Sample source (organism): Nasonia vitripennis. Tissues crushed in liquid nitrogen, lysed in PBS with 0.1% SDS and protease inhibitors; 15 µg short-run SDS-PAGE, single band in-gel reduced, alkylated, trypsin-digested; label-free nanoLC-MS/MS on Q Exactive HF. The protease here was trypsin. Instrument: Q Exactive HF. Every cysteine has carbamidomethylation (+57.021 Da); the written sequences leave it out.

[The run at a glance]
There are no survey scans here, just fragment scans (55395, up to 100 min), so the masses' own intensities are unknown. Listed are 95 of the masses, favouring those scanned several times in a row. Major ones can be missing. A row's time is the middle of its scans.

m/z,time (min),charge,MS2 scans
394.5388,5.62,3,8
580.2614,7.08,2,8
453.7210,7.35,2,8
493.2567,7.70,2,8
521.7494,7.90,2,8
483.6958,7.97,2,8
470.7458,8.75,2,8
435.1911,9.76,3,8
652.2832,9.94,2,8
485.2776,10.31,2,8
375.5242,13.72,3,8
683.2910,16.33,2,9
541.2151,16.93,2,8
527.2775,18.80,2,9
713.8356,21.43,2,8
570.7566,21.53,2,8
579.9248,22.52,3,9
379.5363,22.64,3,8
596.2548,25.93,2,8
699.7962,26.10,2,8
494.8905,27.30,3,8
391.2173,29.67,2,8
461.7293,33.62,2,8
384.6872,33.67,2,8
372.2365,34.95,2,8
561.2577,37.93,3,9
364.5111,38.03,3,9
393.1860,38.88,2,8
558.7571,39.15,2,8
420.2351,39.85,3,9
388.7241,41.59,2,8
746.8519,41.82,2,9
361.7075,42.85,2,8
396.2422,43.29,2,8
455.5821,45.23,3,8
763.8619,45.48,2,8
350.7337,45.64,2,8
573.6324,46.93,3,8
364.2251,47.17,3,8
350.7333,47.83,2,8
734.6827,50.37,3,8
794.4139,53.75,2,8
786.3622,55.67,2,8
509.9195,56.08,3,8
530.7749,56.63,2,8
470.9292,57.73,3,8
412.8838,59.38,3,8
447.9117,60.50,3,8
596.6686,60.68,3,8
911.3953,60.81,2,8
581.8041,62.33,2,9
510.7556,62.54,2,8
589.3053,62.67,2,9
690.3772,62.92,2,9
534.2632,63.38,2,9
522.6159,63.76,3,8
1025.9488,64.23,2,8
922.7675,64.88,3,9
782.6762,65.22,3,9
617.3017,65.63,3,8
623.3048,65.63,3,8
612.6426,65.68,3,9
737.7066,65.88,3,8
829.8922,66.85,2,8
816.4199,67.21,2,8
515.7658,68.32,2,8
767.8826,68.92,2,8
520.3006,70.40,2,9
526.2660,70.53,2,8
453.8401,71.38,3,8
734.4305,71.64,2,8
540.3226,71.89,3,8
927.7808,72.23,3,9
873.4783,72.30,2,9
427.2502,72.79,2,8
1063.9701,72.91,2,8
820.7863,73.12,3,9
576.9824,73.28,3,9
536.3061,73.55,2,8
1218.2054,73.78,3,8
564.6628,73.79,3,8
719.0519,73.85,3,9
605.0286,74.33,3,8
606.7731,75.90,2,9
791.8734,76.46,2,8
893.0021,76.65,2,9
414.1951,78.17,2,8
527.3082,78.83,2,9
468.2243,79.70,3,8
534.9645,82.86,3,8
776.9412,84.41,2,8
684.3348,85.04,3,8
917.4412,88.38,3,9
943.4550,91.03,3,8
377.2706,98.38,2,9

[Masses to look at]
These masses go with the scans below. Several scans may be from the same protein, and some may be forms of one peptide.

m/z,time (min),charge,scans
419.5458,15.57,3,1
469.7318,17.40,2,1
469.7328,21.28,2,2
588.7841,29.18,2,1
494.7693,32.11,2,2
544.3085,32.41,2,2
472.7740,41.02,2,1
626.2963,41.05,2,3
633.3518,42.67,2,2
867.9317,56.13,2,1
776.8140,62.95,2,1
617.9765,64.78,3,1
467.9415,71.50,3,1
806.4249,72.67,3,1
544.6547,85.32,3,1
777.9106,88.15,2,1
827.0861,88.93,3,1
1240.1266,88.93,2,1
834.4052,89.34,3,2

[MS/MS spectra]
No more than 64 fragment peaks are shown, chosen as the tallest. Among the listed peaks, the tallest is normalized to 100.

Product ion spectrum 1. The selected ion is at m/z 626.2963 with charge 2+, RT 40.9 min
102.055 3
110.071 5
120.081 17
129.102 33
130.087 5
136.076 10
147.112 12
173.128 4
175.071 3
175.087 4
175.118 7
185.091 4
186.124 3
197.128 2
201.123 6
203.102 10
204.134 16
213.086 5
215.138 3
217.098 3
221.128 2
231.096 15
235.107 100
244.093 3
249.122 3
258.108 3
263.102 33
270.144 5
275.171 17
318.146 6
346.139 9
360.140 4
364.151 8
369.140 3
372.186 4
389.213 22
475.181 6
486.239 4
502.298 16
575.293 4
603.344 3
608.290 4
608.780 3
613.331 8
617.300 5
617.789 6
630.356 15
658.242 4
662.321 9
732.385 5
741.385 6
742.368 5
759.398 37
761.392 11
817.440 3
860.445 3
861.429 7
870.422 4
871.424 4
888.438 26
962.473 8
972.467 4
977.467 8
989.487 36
Peptide matches:
* DFTEEQLNAGK | 0.99
Protein: Calponin (100114168, A0A7M7LIR2)
Peaks accounted for:
y(1): 147.112
y(2): 204.134
y(3): 275.171
y(4): 389.213
y(5): 502.298
y(6): 630.356
y(7): 759.398
y(8): 888.438
y(9): 989.487
b(2): 263.102
b(3): 364.151
y(1)-H2O: 129.102
y(1)-NH3: 130.087
y(2)-H2O: 186.124
y(4)-NH3: 372.186
y(6)-NH3: 613.331
y(7)-H2O: 741.385
y(7)-NH3: 742.368
y(8)-H2O: 870.422
y(9)-NH3: 972.467
y(9)-H2O++: 486.239
b(3)-H2O: 346.139
b(4)-H2O: 475.181
a(2): 235.107
internal-TE-CO: 203.102
internal-TE-H2O: 213.086
internal-FT-CO: 221.128
internal-TE: 231.096
internal-FT: 249.122
internal-EQ: 258.108
internal-TEE: 360.140
Imm-E: 102.055
Imm-F: 120.081
y(8)-H2O 13C: 871.424

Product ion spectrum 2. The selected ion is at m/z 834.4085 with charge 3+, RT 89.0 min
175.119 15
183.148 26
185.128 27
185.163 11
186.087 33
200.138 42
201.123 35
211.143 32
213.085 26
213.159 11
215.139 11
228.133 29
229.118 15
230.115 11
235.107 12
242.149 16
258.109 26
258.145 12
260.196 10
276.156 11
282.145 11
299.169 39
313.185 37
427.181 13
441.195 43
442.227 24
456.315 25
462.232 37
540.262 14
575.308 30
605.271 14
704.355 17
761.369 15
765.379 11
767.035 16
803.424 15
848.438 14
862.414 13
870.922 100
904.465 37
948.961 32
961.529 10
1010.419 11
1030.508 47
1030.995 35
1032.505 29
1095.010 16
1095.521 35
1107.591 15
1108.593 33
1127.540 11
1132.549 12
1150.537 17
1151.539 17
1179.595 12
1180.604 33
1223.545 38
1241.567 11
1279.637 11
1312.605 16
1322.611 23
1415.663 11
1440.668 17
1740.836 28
Peptide matches:
* AIQEYGVPDIDVFQTVELWEK and a sodium ion in place of a proton (+21.982 Da), position not fixed by the fragments | 0.90
Protein: Calponin (100114168, A0A7M7LIR2)
Peaks accounted for:
y(2): 276.156
y(3): 462.232
y(4): 575.308
y(5): 704.355
y(6): 803.424
y(7): 904.465
y(9): 1179.595
y(11): 1415.663
y(14): 1740.836
y(14)++: 870.922
y(16)++: 948.961
y(17)++: 1030.508
y(18)++: 1095.010
b(2): 185.128
b(3): 313.185
b(4): 442.227
b(7): 761.369
b(11): 1223.545
b(12): 1322.611
y(2)-H2O: 258.145
y(14)-NH3++: 862.414
y(19)-NH3++: 1150.537
internal-TV: 201.123
internal-PD: 213.085
internal-DI: 229.118
internal-IQ: 242.149
internal-QE: 258.109
y(18)++ 13C: 1095.521

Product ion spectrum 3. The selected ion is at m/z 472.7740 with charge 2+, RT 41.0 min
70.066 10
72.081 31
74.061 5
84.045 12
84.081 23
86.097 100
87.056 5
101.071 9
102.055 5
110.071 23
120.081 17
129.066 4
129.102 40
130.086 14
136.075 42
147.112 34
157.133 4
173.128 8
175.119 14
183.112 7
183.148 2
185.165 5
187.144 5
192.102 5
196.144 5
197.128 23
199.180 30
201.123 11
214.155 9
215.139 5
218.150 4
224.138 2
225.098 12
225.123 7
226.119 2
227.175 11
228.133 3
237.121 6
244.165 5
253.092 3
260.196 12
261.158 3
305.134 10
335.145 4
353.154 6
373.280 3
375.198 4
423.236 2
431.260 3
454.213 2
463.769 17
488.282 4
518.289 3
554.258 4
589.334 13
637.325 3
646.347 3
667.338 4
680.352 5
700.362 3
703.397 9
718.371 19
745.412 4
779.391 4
Peptide matches:
* LLETIAER | 0.90
* QLNDTLLK | 0.05
Protein: Uncharacterized protein (A0A7M7QGB2)
Peaks accounted for (first sequence):
y(1): 175.119
y(3): 375.198
y(4): 488.282
y(5): 589.334
y(6): 718.371
b(2): 227.175
y(6)-H2O: 700.362
a(2): 199.180
precursor-H2O++: 463.769
Imm-T: 74.061
Imm-E-H2O: 84.045
Imm-L/I: 86.097
Imm-E: 102.055

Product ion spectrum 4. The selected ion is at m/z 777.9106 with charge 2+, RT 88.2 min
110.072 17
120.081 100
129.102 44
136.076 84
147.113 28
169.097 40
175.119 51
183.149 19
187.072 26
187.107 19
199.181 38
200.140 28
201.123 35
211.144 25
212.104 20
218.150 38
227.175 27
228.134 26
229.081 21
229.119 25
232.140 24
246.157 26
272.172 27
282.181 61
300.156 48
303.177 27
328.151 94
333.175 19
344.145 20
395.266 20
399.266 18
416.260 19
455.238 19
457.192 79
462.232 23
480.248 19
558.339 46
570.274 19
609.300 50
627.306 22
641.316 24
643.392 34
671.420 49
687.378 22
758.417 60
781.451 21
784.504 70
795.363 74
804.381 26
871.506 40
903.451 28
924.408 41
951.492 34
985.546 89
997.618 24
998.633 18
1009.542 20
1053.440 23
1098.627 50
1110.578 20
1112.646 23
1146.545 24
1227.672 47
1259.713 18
Peptide matches:
* [+42.0106]-ADVELNIDNLIQR | 0.99
Protein: a variant or close relative of Serine/threonine-protein phosphatase (100117237, A0A7M7G476)
Peaks accounted for:
y(1): 175.119
y(2): 303.177
y(3): 416.260
y(5): 643.392
y(6): 758.417
y(7): 871.506
y(8): 985.546
y(9): 1098.627
y(10): 1227.672
b(2): 229.081
b(3): 328.151
b(4): 457.192
b(5): 570.274
a(3): 300.156
internal-DVE: 344.145
Probable co-eluting peptide: AFVHWYVGEGMEEGEFSEAR/3 at m/z 777.34, with y(2) 246.157, b(4) 455.238, y(4) 462.232, y(5) 609.300, b(5) 641.316, y(7) 795.363, b(6) 804.381, b(7) 903.451, y(8) 924.408, b(10) 1146.545

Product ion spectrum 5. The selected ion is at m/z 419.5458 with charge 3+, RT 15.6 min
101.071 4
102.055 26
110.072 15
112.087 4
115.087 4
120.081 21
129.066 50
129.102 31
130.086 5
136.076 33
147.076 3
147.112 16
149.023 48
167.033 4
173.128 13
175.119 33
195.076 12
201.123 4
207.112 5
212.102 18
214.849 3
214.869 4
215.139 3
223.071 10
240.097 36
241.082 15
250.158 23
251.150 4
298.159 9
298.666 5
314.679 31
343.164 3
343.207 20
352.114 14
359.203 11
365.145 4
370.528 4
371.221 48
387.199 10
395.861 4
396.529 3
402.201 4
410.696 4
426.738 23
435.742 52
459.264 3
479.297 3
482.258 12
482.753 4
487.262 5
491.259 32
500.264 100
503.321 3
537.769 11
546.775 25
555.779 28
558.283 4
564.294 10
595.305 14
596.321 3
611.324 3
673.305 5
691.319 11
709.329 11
Peptide matches:
* EQEELERPAR | 0.99
Protein: ATP synthase F(0) complex subunit e, mitochondrial (100120143, A0A7M6UDK3)
Peaks accounted for:
y(1): 175.119
y(3): 343.207
y(4)++: 250.158
y(5)++: 314.679
y(6)++: 371.221
y(7)++: 435.742
y(8)++: 500.264
y(9)++: 564.294
y(5)-NH3: 611.324
y(7)-H2O++: 426.738
y(8)-H2O++: 491.259
y(9)-NH3++: 555.779
b(2)-H2O: 240.097
b(2)-NH3: 241.082
a(1): 102.055
Imm-Q: 101.071
Imm-R-NH3: 112.087

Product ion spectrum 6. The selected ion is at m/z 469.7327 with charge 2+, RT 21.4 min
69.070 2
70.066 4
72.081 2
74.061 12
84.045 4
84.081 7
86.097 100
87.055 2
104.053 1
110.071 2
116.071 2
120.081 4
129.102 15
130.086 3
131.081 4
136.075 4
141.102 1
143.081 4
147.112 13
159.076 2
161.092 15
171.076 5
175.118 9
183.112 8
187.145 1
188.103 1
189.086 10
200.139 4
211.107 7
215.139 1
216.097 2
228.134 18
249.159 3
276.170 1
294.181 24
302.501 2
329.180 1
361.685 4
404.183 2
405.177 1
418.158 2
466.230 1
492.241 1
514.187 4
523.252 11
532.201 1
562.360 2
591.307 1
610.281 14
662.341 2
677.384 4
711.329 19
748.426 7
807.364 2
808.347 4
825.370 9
Peptide matches:
* INTSGGDFK | 0.99
Protein: Calponin (100114168, A0A7M7LIR2)
Peaks accounted for:
y(1): 147.112
y(2): 294.181
y(4): 466.230
y(5): 523.252
y(6): 610.281
y(7): 711.329
y(8): 825.370
b(2): 228.134
b(3): 329.180
y(1)-H2O: 129.102
y(1)-NH3: 130.086
y(2)-H2O: 276.170
y(8)-H2O: 807.364
y(8)-NH3: 808.347
y(8)-H2O++: 404.183
b(2)-NH3: 211.107
a(2): 200.139
internal-TS-CO: 161.092
internal-TS-H2O: 171.076
internal-NT-CO: 188.103
internal-TS: 189.086
internal-NT: 216.097
Imm-T: 74.061
Imm-K-NH3: 84.081
Imm-L/I: 86.097
Imm-N: 87.055
Imm-F: 120.081

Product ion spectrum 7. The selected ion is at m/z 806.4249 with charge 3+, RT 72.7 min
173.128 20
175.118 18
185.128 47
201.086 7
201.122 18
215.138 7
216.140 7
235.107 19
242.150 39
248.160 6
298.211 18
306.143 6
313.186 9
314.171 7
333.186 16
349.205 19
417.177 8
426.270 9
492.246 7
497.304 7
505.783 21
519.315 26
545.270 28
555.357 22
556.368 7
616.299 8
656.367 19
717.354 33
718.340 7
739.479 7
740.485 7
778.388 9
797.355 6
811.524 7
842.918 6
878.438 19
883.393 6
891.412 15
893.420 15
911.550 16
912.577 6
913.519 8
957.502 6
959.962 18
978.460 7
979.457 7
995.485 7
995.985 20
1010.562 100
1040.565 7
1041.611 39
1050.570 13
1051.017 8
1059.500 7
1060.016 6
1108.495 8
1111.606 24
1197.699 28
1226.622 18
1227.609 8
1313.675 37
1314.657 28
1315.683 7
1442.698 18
Peptide matches:
* ALIQAYAELESDTPGSIHGITTK as its M+2 isotope | 0.99
Protein: DnaJ homolog l(2)tid, mitochondrial (A0A7M7IP20)
Peaks accounted for:
y(2): 248.160
y(3): 349.205
y(5): 519.315
y(6): 656.367
y(9): 913.519
y(10): 1010.562
y(10)++: 505.783
y(11): 1111.606
y(12): 1226.622
y(13): 1313.675
y(14): 1442.698
y(15)++: 778.388
y(16)++: 842.918
y(17)++: 878.438
y(18)++: 959.962
y(19)++: 995.485
y(20)++: 1059.500
b(2): 185.128
b(3): 298.211
b(4): 426.270
b(5): 497.304
y(20)-NH3++: 1051.017
internal-SI-CO: 173.128
internal-AE: 201.086
internal-SI: 201.122
internal-IT: 215.138
internal-AY: 235.107
internal-IQ: 242.150
internal-AYA: 306.143
internal-IQA: 313.186
internal-AEL: 314.171
y(19)++ 13C: 995.985

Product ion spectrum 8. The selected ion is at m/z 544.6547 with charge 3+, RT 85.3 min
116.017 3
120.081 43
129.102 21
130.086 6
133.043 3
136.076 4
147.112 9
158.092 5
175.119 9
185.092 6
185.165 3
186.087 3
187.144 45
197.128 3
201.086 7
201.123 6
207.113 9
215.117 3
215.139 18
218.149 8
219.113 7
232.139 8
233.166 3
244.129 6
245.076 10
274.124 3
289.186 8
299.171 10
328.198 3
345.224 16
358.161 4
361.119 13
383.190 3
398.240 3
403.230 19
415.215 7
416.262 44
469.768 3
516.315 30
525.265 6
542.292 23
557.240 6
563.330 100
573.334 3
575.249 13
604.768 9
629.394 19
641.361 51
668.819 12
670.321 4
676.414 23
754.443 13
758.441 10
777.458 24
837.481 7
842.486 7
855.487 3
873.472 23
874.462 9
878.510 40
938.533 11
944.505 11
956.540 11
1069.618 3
Peptide matches:
* KDIGQVITTLFALGR | 0.99
Protein: Calponin (100114168, A0A7M7LIR2)
Peaks accounted for:
y(1): 175.119
y(2): 232.139
y(3): 345.224
y(4): 416.262
y(5): 563.330
y(6): 676.414
y(7): 777.458
y(8): 878.510
b(2): 244.129
b(5): 542.292
b(6): 641.361
b(7): 754.443
b(8): 855.487
b(9): 956.540
b(10): 1069.618
y(1)-NH3: 158.092
y(2)-NH3: 215.117
y(3)-NH3: 328.198
b(5)-NH3: 525.265
b(8)-H2O: 837.481
b(9)-H2O: 938.533
b(9)-H2O++: 469.768
internal-GQ: 186.087
internal-FA: 219.113
internal-IGQ: 299.171
internal-IGQV: 398.240
Imm-F: 120.081
Probable co-eluting peptide: TIAECLADELINAAK/3 at m/z 544.61, with y(1) 147.112, b(2) 215.139, y(2) 218.149, y(3) 289.186, y(4) 403.230, b(4) 415.215, y(5) 516.315, b(5) 575.249, y(6) 629.394, y(7) 758.441, y(8) 873.472, y(9) 944.505

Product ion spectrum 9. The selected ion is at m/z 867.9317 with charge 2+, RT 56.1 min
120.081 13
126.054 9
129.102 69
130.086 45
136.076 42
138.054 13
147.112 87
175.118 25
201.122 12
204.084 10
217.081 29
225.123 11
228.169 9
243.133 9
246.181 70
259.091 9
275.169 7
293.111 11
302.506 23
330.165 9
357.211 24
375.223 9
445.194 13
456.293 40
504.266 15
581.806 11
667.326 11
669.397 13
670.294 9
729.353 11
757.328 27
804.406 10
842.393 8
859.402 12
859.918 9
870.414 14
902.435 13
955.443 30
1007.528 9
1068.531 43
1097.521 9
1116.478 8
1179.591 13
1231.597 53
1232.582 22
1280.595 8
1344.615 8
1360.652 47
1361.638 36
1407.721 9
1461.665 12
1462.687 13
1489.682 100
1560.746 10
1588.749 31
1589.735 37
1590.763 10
Peptide matches:
* [+42.0106]-SISQDRPELYEEVK | 0.99
Protein: Vacuolar protein sorting-associated protein 28 homolog (100114195, A0A7M7GCK2)
Peaks accounted for:
y(1): 147.112
y(2): 246.181
y(3): 375.223
y(4): 504.266
y(5): 667.326
y(9)++: 581.806
b(2): 243.133
b(3): 330.165
b(6): 729.353
b(8): 955.443
b(9): 1068.531
b(10): 1231.597
b(11): 1360.652
b(12): 1489.682
b(13): 1588.749
y(1)-H2O: 129.102
y(1)-NH3: 130.086
y(2)-H2O: 228.169
y(3)-H2O: 357.211
b(2)-H2O: 225.123
a(13): 1560.746
internal-IS: 201.122
internal-EE: 259.091
internal-YE: 293.111
Imm-Y: 136.076

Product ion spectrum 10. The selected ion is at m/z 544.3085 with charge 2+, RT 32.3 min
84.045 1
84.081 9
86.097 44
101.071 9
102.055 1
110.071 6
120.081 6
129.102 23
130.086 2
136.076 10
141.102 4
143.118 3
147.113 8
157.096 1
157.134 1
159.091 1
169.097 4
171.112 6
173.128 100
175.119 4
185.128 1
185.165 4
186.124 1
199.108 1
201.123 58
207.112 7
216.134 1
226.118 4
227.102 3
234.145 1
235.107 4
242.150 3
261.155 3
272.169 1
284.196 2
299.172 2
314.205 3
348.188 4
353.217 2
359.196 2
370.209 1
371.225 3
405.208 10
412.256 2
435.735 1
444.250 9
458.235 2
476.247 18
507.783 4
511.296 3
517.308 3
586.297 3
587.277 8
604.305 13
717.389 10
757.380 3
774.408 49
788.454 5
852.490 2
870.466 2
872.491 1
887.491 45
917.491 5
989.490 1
Peptide matches:
* TVIGLQAGSNK | 0.99
Protein: Calponin (100114168, A0A7M7LIR2)
Peaks accounted for:
y(1): 147.113
y(2): 261.155
y(3): 348.188
y(4): 405.208
y(5): 476.247
y(6): 604.305
y(7): 717.389
y(7)++: 359.196
y(8): 774.408
y(9): 887.491
y(9)++: 444.250
b(2): 201.123
b(3): 314.205
b(4): 371.225
y(1)-H2O: 129.102
y(1)-NH3: 130.086
y(5)-H2O: 458.235
y(6)-H2O: 586.297
y(6)-NH3: 587.277
y(8)-NH3: 757.380
y(9)-NH3: 870.466
y(9)-NH3++: 435.735
b(4)-H2O: 353.217
a(2): 173.128
internal-IG-CO: 143.118
internal-IG: 171.112
internal-LQ: 242.150
internal-IGL: 284.196
internal-GLQ: 299.172
internal-GLQA: 370.209
internal-IGLQ: 412.256
Imm-Q-NH3: 84.045
Imm-K-NH3: 84.081
Imm-L/I: 86.097
Imm-Q: 101.071

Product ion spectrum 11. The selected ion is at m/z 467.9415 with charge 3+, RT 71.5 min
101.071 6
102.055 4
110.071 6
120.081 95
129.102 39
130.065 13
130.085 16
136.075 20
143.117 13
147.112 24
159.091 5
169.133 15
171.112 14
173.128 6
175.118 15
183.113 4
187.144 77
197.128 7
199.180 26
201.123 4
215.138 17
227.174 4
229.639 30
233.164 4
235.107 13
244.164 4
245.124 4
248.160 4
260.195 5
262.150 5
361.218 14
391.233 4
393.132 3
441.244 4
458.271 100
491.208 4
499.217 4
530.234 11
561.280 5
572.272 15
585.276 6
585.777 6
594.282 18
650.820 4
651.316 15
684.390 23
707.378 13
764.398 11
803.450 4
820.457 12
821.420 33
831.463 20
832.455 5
Peptide matches:
* KIVIDDFLPVSR | 0.99
Protein: Calpain catalytic domain-containing protein (A0A7M7QMJ6)
Peaks accounted for:
y(1): 175.118
y(2): 262.150
y(3): 361.218
y(4): 458.271
y(4)++: 229.639
b(6): 684.390
b(7): 831.463
y(2)-NH3: 245.124
y(4)-NH3: 441.244
internal-IDDF: 491.208
Imm-F: 120.081

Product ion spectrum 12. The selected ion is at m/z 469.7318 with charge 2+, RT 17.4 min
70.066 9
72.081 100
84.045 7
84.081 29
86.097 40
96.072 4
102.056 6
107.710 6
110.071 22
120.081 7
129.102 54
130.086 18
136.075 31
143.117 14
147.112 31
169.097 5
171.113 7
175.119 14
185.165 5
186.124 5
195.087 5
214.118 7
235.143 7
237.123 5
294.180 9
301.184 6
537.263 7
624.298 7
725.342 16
Peptide matches:
* VNTSGGEFK | 0.99
Protein: a variant or close relative of Calponin (100114168, A0A7M7LIR2)
Peaks accounted for:
y(1): 147.112
y(2): 294.180
y(5): 537.263
y(6): 624.298
y(7): 725.342
b(2): 214.118
y(1)-H2O: 129.102
y(1)-NH3: 130.086
a(2): 186.124
Imm-V: 72.081
Imm-E-H2O: 84.045
Imm-K-NH3: 84.081
Imm-E: 102.056
Imm-F: 120.081

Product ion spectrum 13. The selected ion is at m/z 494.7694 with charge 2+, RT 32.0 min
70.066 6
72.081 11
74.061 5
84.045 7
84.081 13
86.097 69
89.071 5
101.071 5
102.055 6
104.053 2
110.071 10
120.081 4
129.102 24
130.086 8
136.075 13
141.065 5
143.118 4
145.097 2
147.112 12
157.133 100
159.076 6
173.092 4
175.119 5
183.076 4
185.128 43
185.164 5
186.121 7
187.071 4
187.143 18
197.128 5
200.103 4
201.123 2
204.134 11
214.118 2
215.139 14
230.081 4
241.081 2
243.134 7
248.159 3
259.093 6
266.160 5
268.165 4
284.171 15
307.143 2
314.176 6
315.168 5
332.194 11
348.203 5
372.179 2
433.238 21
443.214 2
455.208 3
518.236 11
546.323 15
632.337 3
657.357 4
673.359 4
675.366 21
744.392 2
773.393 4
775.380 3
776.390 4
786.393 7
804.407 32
Peptide matches:
* ALEELTQGK | 0.99
Protein: ATP synthase F(0) complex subunit e, mitochondrial (100120143, A0A7M6UDK3)
Peaks accounted for:
y(1): 147.112
y(2): 204.134
y(3): 332.194
y(4): 433.238
y(5): 546.323
y(6): 675.366
y(7): 804.407
b(2): 185.128
b(3): 314.176
b(4): 443.214
y(1)-H2O: 129.102
y(1)-NH3: 130.086
y(2)-H2O: 186.121
y(3)-NH3: 315.168
y(7)-H2O: 786.393
a(2): 157.133
internal-LT-CO: 187.143
internal-LT-H2O: 197.128
internal-LT: 215.139
internal-EE-H2O: 241.081
internal-LE: 243.134
internal-EE: 259.093
Imm-T: 74.061
Imm-E-H2O: 84.045
Imm-K-NH3: 84.081
Imm-L/I: 86.097
Imm-Q: 101.071
Imm-E: 102.055

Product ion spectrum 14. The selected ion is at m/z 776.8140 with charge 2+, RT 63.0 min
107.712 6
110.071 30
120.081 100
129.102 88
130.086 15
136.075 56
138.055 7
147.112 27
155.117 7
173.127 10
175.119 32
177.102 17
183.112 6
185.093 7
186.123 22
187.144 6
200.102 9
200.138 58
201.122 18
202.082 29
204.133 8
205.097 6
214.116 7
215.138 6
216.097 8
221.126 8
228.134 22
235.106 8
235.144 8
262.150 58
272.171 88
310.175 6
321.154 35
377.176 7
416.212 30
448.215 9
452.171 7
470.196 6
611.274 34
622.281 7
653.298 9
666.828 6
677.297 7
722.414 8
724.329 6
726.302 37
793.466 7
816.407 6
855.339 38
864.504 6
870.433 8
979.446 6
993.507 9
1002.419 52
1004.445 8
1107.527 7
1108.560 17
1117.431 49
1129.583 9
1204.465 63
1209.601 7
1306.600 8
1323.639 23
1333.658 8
Peptide matches:
* SGGFSDFEDYADSR | 0.99
Protein: DnaJ homolog l(2)tid, mitochondrial (A0A7M7IP20)
Peaks accounted for:
y(1): 175.119
y(2): 262.150
y(3): 377.176
y(4): 448.215
y(5): 611.274
y(6): 726.302
y(7): 855.339
y(8): 1002.419
y(9): 1117.431
y(10): 1204.465
b(3): 202.082
internal-GF-CO: 177.102
internal-GF: 205.097
internal-FS: 235.106
Imm-F: 120.081
Imm-Y: 136.075

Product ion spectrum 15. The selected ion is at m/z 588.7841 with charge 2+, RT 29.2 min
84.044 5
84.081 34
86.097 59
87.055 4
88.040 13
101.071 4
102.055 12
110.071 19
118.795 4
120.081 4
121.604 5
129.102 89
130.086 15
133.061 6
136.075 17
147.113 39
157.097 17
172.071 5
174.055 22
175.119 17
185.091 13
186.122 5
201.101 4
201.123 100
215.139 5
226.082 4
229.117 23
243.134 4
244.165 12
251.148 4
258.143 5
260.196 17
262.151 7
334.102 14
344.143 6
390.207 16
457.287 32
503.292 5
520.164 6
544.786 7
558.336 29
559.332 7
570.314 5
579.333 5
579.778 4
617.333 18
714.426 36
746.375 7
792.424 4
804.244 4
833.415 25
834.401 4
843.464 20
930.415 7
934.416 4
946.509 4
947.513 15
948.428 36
Peptide matches:
* DLDSENIQSR | 0.90
Protein: Uncharacterized protein (A0A7M7QGB2)
Peaks accounted for:
y(1): 175.119
y(2): 262.151
y(3): 390.207
y(4): 503.292
y(5): 617.333
y(6): 746.375
y(7): 833.415
y(8): 948.428
b(2): 229.117
b(3): 344.143
y(8)-H2O: 930.415
a(1): 88.040
a(2): 201.123
precursor-H2O++: 579.778
Imm-E-H2O: 84.044
Imm-L/I: 86.097
Imm-N: 87.055
Imm-Q: 101.071
Imm-E: 102.055

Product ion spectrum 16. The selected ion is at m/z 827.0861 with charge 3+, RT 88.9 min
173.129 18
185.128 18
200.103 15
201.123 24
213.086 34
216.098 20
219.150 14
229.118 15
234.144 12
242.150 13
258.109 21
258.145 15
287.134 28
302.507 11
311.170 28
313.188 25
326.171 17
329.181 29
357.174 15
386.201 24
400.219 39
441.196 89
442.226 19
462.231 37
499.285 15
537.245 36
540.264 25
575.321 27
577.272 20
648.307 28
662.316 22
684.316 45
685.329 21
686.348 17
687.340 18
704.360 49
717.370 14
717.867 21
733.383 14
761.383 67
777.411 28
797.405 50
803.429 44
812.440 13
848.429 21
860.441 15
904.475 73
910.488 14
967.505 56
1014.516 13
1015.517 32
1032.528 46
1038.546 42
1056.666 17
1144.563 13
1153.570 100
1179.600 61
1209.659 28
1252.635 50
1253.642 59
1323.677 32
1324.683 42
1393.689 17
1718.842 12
Against scan 2, this peptide measures about 21.97 Da lighter. Shared peaks include scan 2's b(4), b(7), y(3), y(4), y(5), y(6), y(7) and y(9). Shifted by that mass: that scan's y(11) to 1393.689, y(14) to 1718.842.
Peptide matches:
* AIQEYGVPDIDVFQTVELWEK | 0.99
Protein: Calponin (100114168, A0A7M7LIR2)
Peaks accounted for:
y(3): 462.231
y(4): 575.321
y(5): 704.360
y(6): 803.429
y(7): 904.475
y(8): 1032.528
y(9): 1179.600
y(11): 1393.689
y(14): 1718.842
b(2): 185.128
b(3): 313.188
b(4): 442.226
b(6): 662.316
b(7): 761.383
y(2)-H2O: 258.145
y(5)-H2O: 686.348
y(5)-NH3: 687.340
y(8)-H2O: 1014.516
y(8)-NH3: 1015.517
a(7): 733.383
internal-PDI: 326.171
internal-PDID: 441.196
internal-PDIDV: 540.264
Probable co-eluting peptide: ISQAVDAGIIFSTDSK/2 at m/z 826.43, with b(2) 201.123, y(2) 234.144, b(3) 329.181, b(4) 400.219, b(5) 499.285, y(6) 684.316, y(7) 797.405, y(8) 910.488, y(9) 967.505, y(10) 1038.546, y(11) 1153.570, y(12) 1252.635, y(13) 1323.677

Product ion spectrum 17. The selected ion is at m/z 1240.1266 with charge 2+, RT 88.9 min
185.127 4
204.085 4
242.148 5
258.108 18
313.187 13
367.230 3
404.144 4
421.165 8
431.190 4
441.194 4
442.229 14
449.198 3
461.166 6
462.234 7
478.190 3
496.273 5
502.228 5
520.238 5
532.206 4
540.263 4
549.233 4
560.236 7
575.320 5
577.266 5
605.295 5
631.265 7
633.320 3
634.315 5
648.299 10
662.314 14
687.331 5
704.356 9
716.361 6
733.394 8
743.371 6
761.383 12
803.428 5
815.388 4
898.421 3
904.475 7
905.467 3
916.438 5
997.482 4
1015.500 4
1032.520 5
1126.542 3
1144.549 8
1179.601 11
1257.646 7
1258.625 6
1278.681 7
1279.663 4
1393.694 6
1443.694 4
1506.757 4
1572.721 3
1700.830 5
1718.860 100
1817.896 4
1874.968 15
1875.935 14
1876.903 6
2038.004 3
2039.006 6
Same neutral mass as scan 16, at another charge and at about the same time. The peaks in common include scan 16's y(4), y(5), y(6), y(7), y(8), y(9), y(11) and y(14).
Peptide matches:
* AIQEYGVPDIDVFQTVELWEK | 0.99
Protein: Calponin (100114168, A0A7M7LIR2)
Peaks accounted for:
y(3): 462.234
y(4): 575.320
y(5): 704.356
y(6): 803.428
y(7): 904.475
y(8): 1032.520
y(9): 1179.601
y(10): 1278.681
y(11): 1393.694
y(12): 1506.757
y(14): 1718.860
y(16): 1874.968
y(17): 2038.004
b(2): 185.127
b(3): 313.187
b(4): 442.229
b(5): 605.295
b(6): 662.314
b(7): 761.383
y(5)-NH3: 687.331
y(8)-NH3: 1015.500
y(14)-H2O: 1700.830
b(7)-H2O: 743.371
a(6): 634.315
internal-IQ: 242.148
internal-QE: 258.108
internal-PDID: 441.194
internal-QEYG: 478.190
internal-PDIDV: 540.263
y(17) 13C: 2039.006

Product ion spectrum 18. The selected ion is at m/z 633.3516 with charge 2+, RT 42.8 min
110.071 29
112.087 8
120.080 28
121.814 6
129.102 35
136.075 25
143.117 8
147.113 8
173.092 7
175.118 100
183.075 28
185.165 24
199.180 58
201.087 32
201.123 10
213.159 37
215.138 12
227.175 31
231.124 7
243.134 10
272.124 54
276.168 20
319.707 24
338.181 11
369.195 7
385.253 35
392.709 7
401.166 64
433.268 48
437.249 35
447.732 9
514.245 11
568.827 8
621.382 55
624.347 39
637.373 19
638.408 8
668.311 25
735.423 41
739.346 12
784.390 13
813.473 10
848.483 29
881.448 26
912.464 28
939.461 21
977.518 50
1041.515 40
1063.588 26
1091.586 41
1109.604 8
Peptide matches:
* [+42.0106]-SAAELNPRPIR | 0.99
Protein: ATP synthase F(0) complex subunit e, mitochondrial (100120143, A0A7M6UDK3)
Peaks accounted for:
y(1): 175.118
y(3): 385.253
y(5): 638.408
y(5)++: 319.707
y(7)++: 433.268
y(10)++: 568.827
b(2): 201.087
b(3): 272.124
b(4): 401.166
b(5): 514.245
b(8): 881.448
b(10): 1091.586
y(5)-NH3: 621.382
y(6)-NH3: 735.423
b(2)-H2O: 183.075
a(2): 173.092
a(10): 1063.588
precursor-H2O++: 624.347
internal-EL-CO: 215.138
internal-EL: 243.134
Imm-R-NH3: 112.087

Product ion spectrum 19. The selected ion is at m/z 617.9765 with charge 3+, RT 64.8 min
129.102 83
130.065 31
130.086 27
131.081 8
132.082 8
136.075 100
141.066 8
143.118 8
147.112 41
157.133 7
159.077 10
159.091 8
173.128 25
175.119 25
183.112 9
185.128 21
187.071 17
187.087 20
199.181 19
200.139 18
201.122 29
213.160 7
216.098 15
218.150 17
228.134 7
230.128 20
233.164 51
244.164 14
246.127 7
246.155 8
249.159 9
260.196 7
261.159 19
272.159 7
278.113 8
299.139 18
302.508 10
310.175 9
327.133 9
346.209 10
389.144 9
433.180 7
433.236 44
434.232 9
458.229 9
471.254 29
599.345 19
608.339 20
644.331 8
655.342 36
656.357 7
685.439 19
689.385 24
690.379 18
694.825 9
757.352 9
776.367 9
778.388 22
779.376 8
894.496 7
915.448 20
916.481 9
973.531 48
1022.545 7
Peptide matches: no confident match

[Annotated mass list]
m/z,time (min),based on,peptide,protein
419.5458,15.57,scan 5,EQEELERPAR,"ATP synthase F(0) complex subunit e, mitochondrial (A0A7M6UDK3)"
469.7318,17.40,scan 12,VNTSGGEFK,a variant or close relative of Calponin (A0A7M7LIR2)
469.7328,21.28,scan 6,INTSGGDFK,Calponin (A0A7M7LIR2)
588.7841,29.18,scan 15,DLDSENIQSR,Uncharacterized protein (A0A7M7QGB2)
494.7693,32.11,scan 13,ALEELTQGK,"ATP synthase F(0) complex subunit e, mitochondrial (A0A7M6UDK3)"
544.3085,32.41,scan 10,TVIGLQAGSNK,Calponin (A0A7M7LIR2)
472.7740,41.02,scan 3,LLETIAER,Uncharacterized protein (A0A7M7QGB2)
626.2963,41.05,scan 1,DFTEEQLNAGK,Calponin (A0A7M7LIR2)
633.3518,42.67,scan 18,[+42.0106]-SAAELNPRPIR,"ATP synthase F(0) complex subunit e, mitochondrial (A0A7M6UDK3)"
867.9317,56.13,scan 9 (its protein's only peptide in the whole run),[+42.0106]-SISQDRPELYEEVK,Vacuolar protein sorting-associated protein 28 homolog (A0A7M7GCK2) (rests on one peptide)
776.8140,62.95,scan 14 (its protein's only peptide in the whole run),SGGFSDFEDYADSR,"DnaJ homolog l(2)tid, mitochondrial (A0A7M7IP20) (rests on one peptide)"
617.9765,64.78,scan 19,not assigned,-
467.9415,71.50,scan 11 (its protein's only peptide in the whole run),KIVIDDFLPVSR,Calpain catalytic domain-containing protein (A0A7M7QMJ6) (rests on one peptide)
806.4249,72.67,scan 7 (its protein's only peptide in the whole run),ALIQAYAELESDTPGSIHGITTK as its M+2 isotope,"DnaJ homolog l(2)tid, mitochondrial (A0A7M7IP20) (rests on one peptide)"
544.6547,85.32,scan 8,KDIGQVITTLFALGR,Calponin (A0A7M7LIR2)
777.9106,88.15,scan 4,[+42.0106]-ADVELNIDNLIQR,a variant or close relative of Serine/threonine-protein phosphatase (A0A7M7G476)
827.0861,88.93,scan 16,AIQEYGVPDIDVFQTVELWEK,Calponin (A0A7M7LIR2)
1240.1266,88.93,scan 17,AIQEYGVPDIDVFQTVELWEK,Calponin (A0A7M7LIR2)
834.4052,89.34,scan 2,AIQEYGVPDIDVFQTVELWEK + a sodium ion in place of a proton (+21.982 Da) (site open),Calponin (A0A7M7LIR2)

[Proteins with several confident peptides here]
- Scans 1, 2, 6, 8, 10, 12, 16 and 17: 6 peptides of Calponin (100114168, A0A7M7LIR2) or of its close relatives.
- Scans 3 and 15: 2 peptides of Uncharacterized protein (A0A7M7QGB2). These scans cover residues 37-44 and 77-86 of its 160 residues.
- Scans 5, 13 and 18: 3 peptides of ATP synthase F(0) complex subunit e, mitochondrial (100120143, A0A7M6UDK3). These scans cover residues 2-12, 48-57 and 75-83 of its 83 residues.
- Scans 7 and 14: 2 peptides of DnaJ homolog l(2)tid, mitochondrial (A0A7M7IP20). These scans cover residues 205-218 and 438-460 of its 492 residues.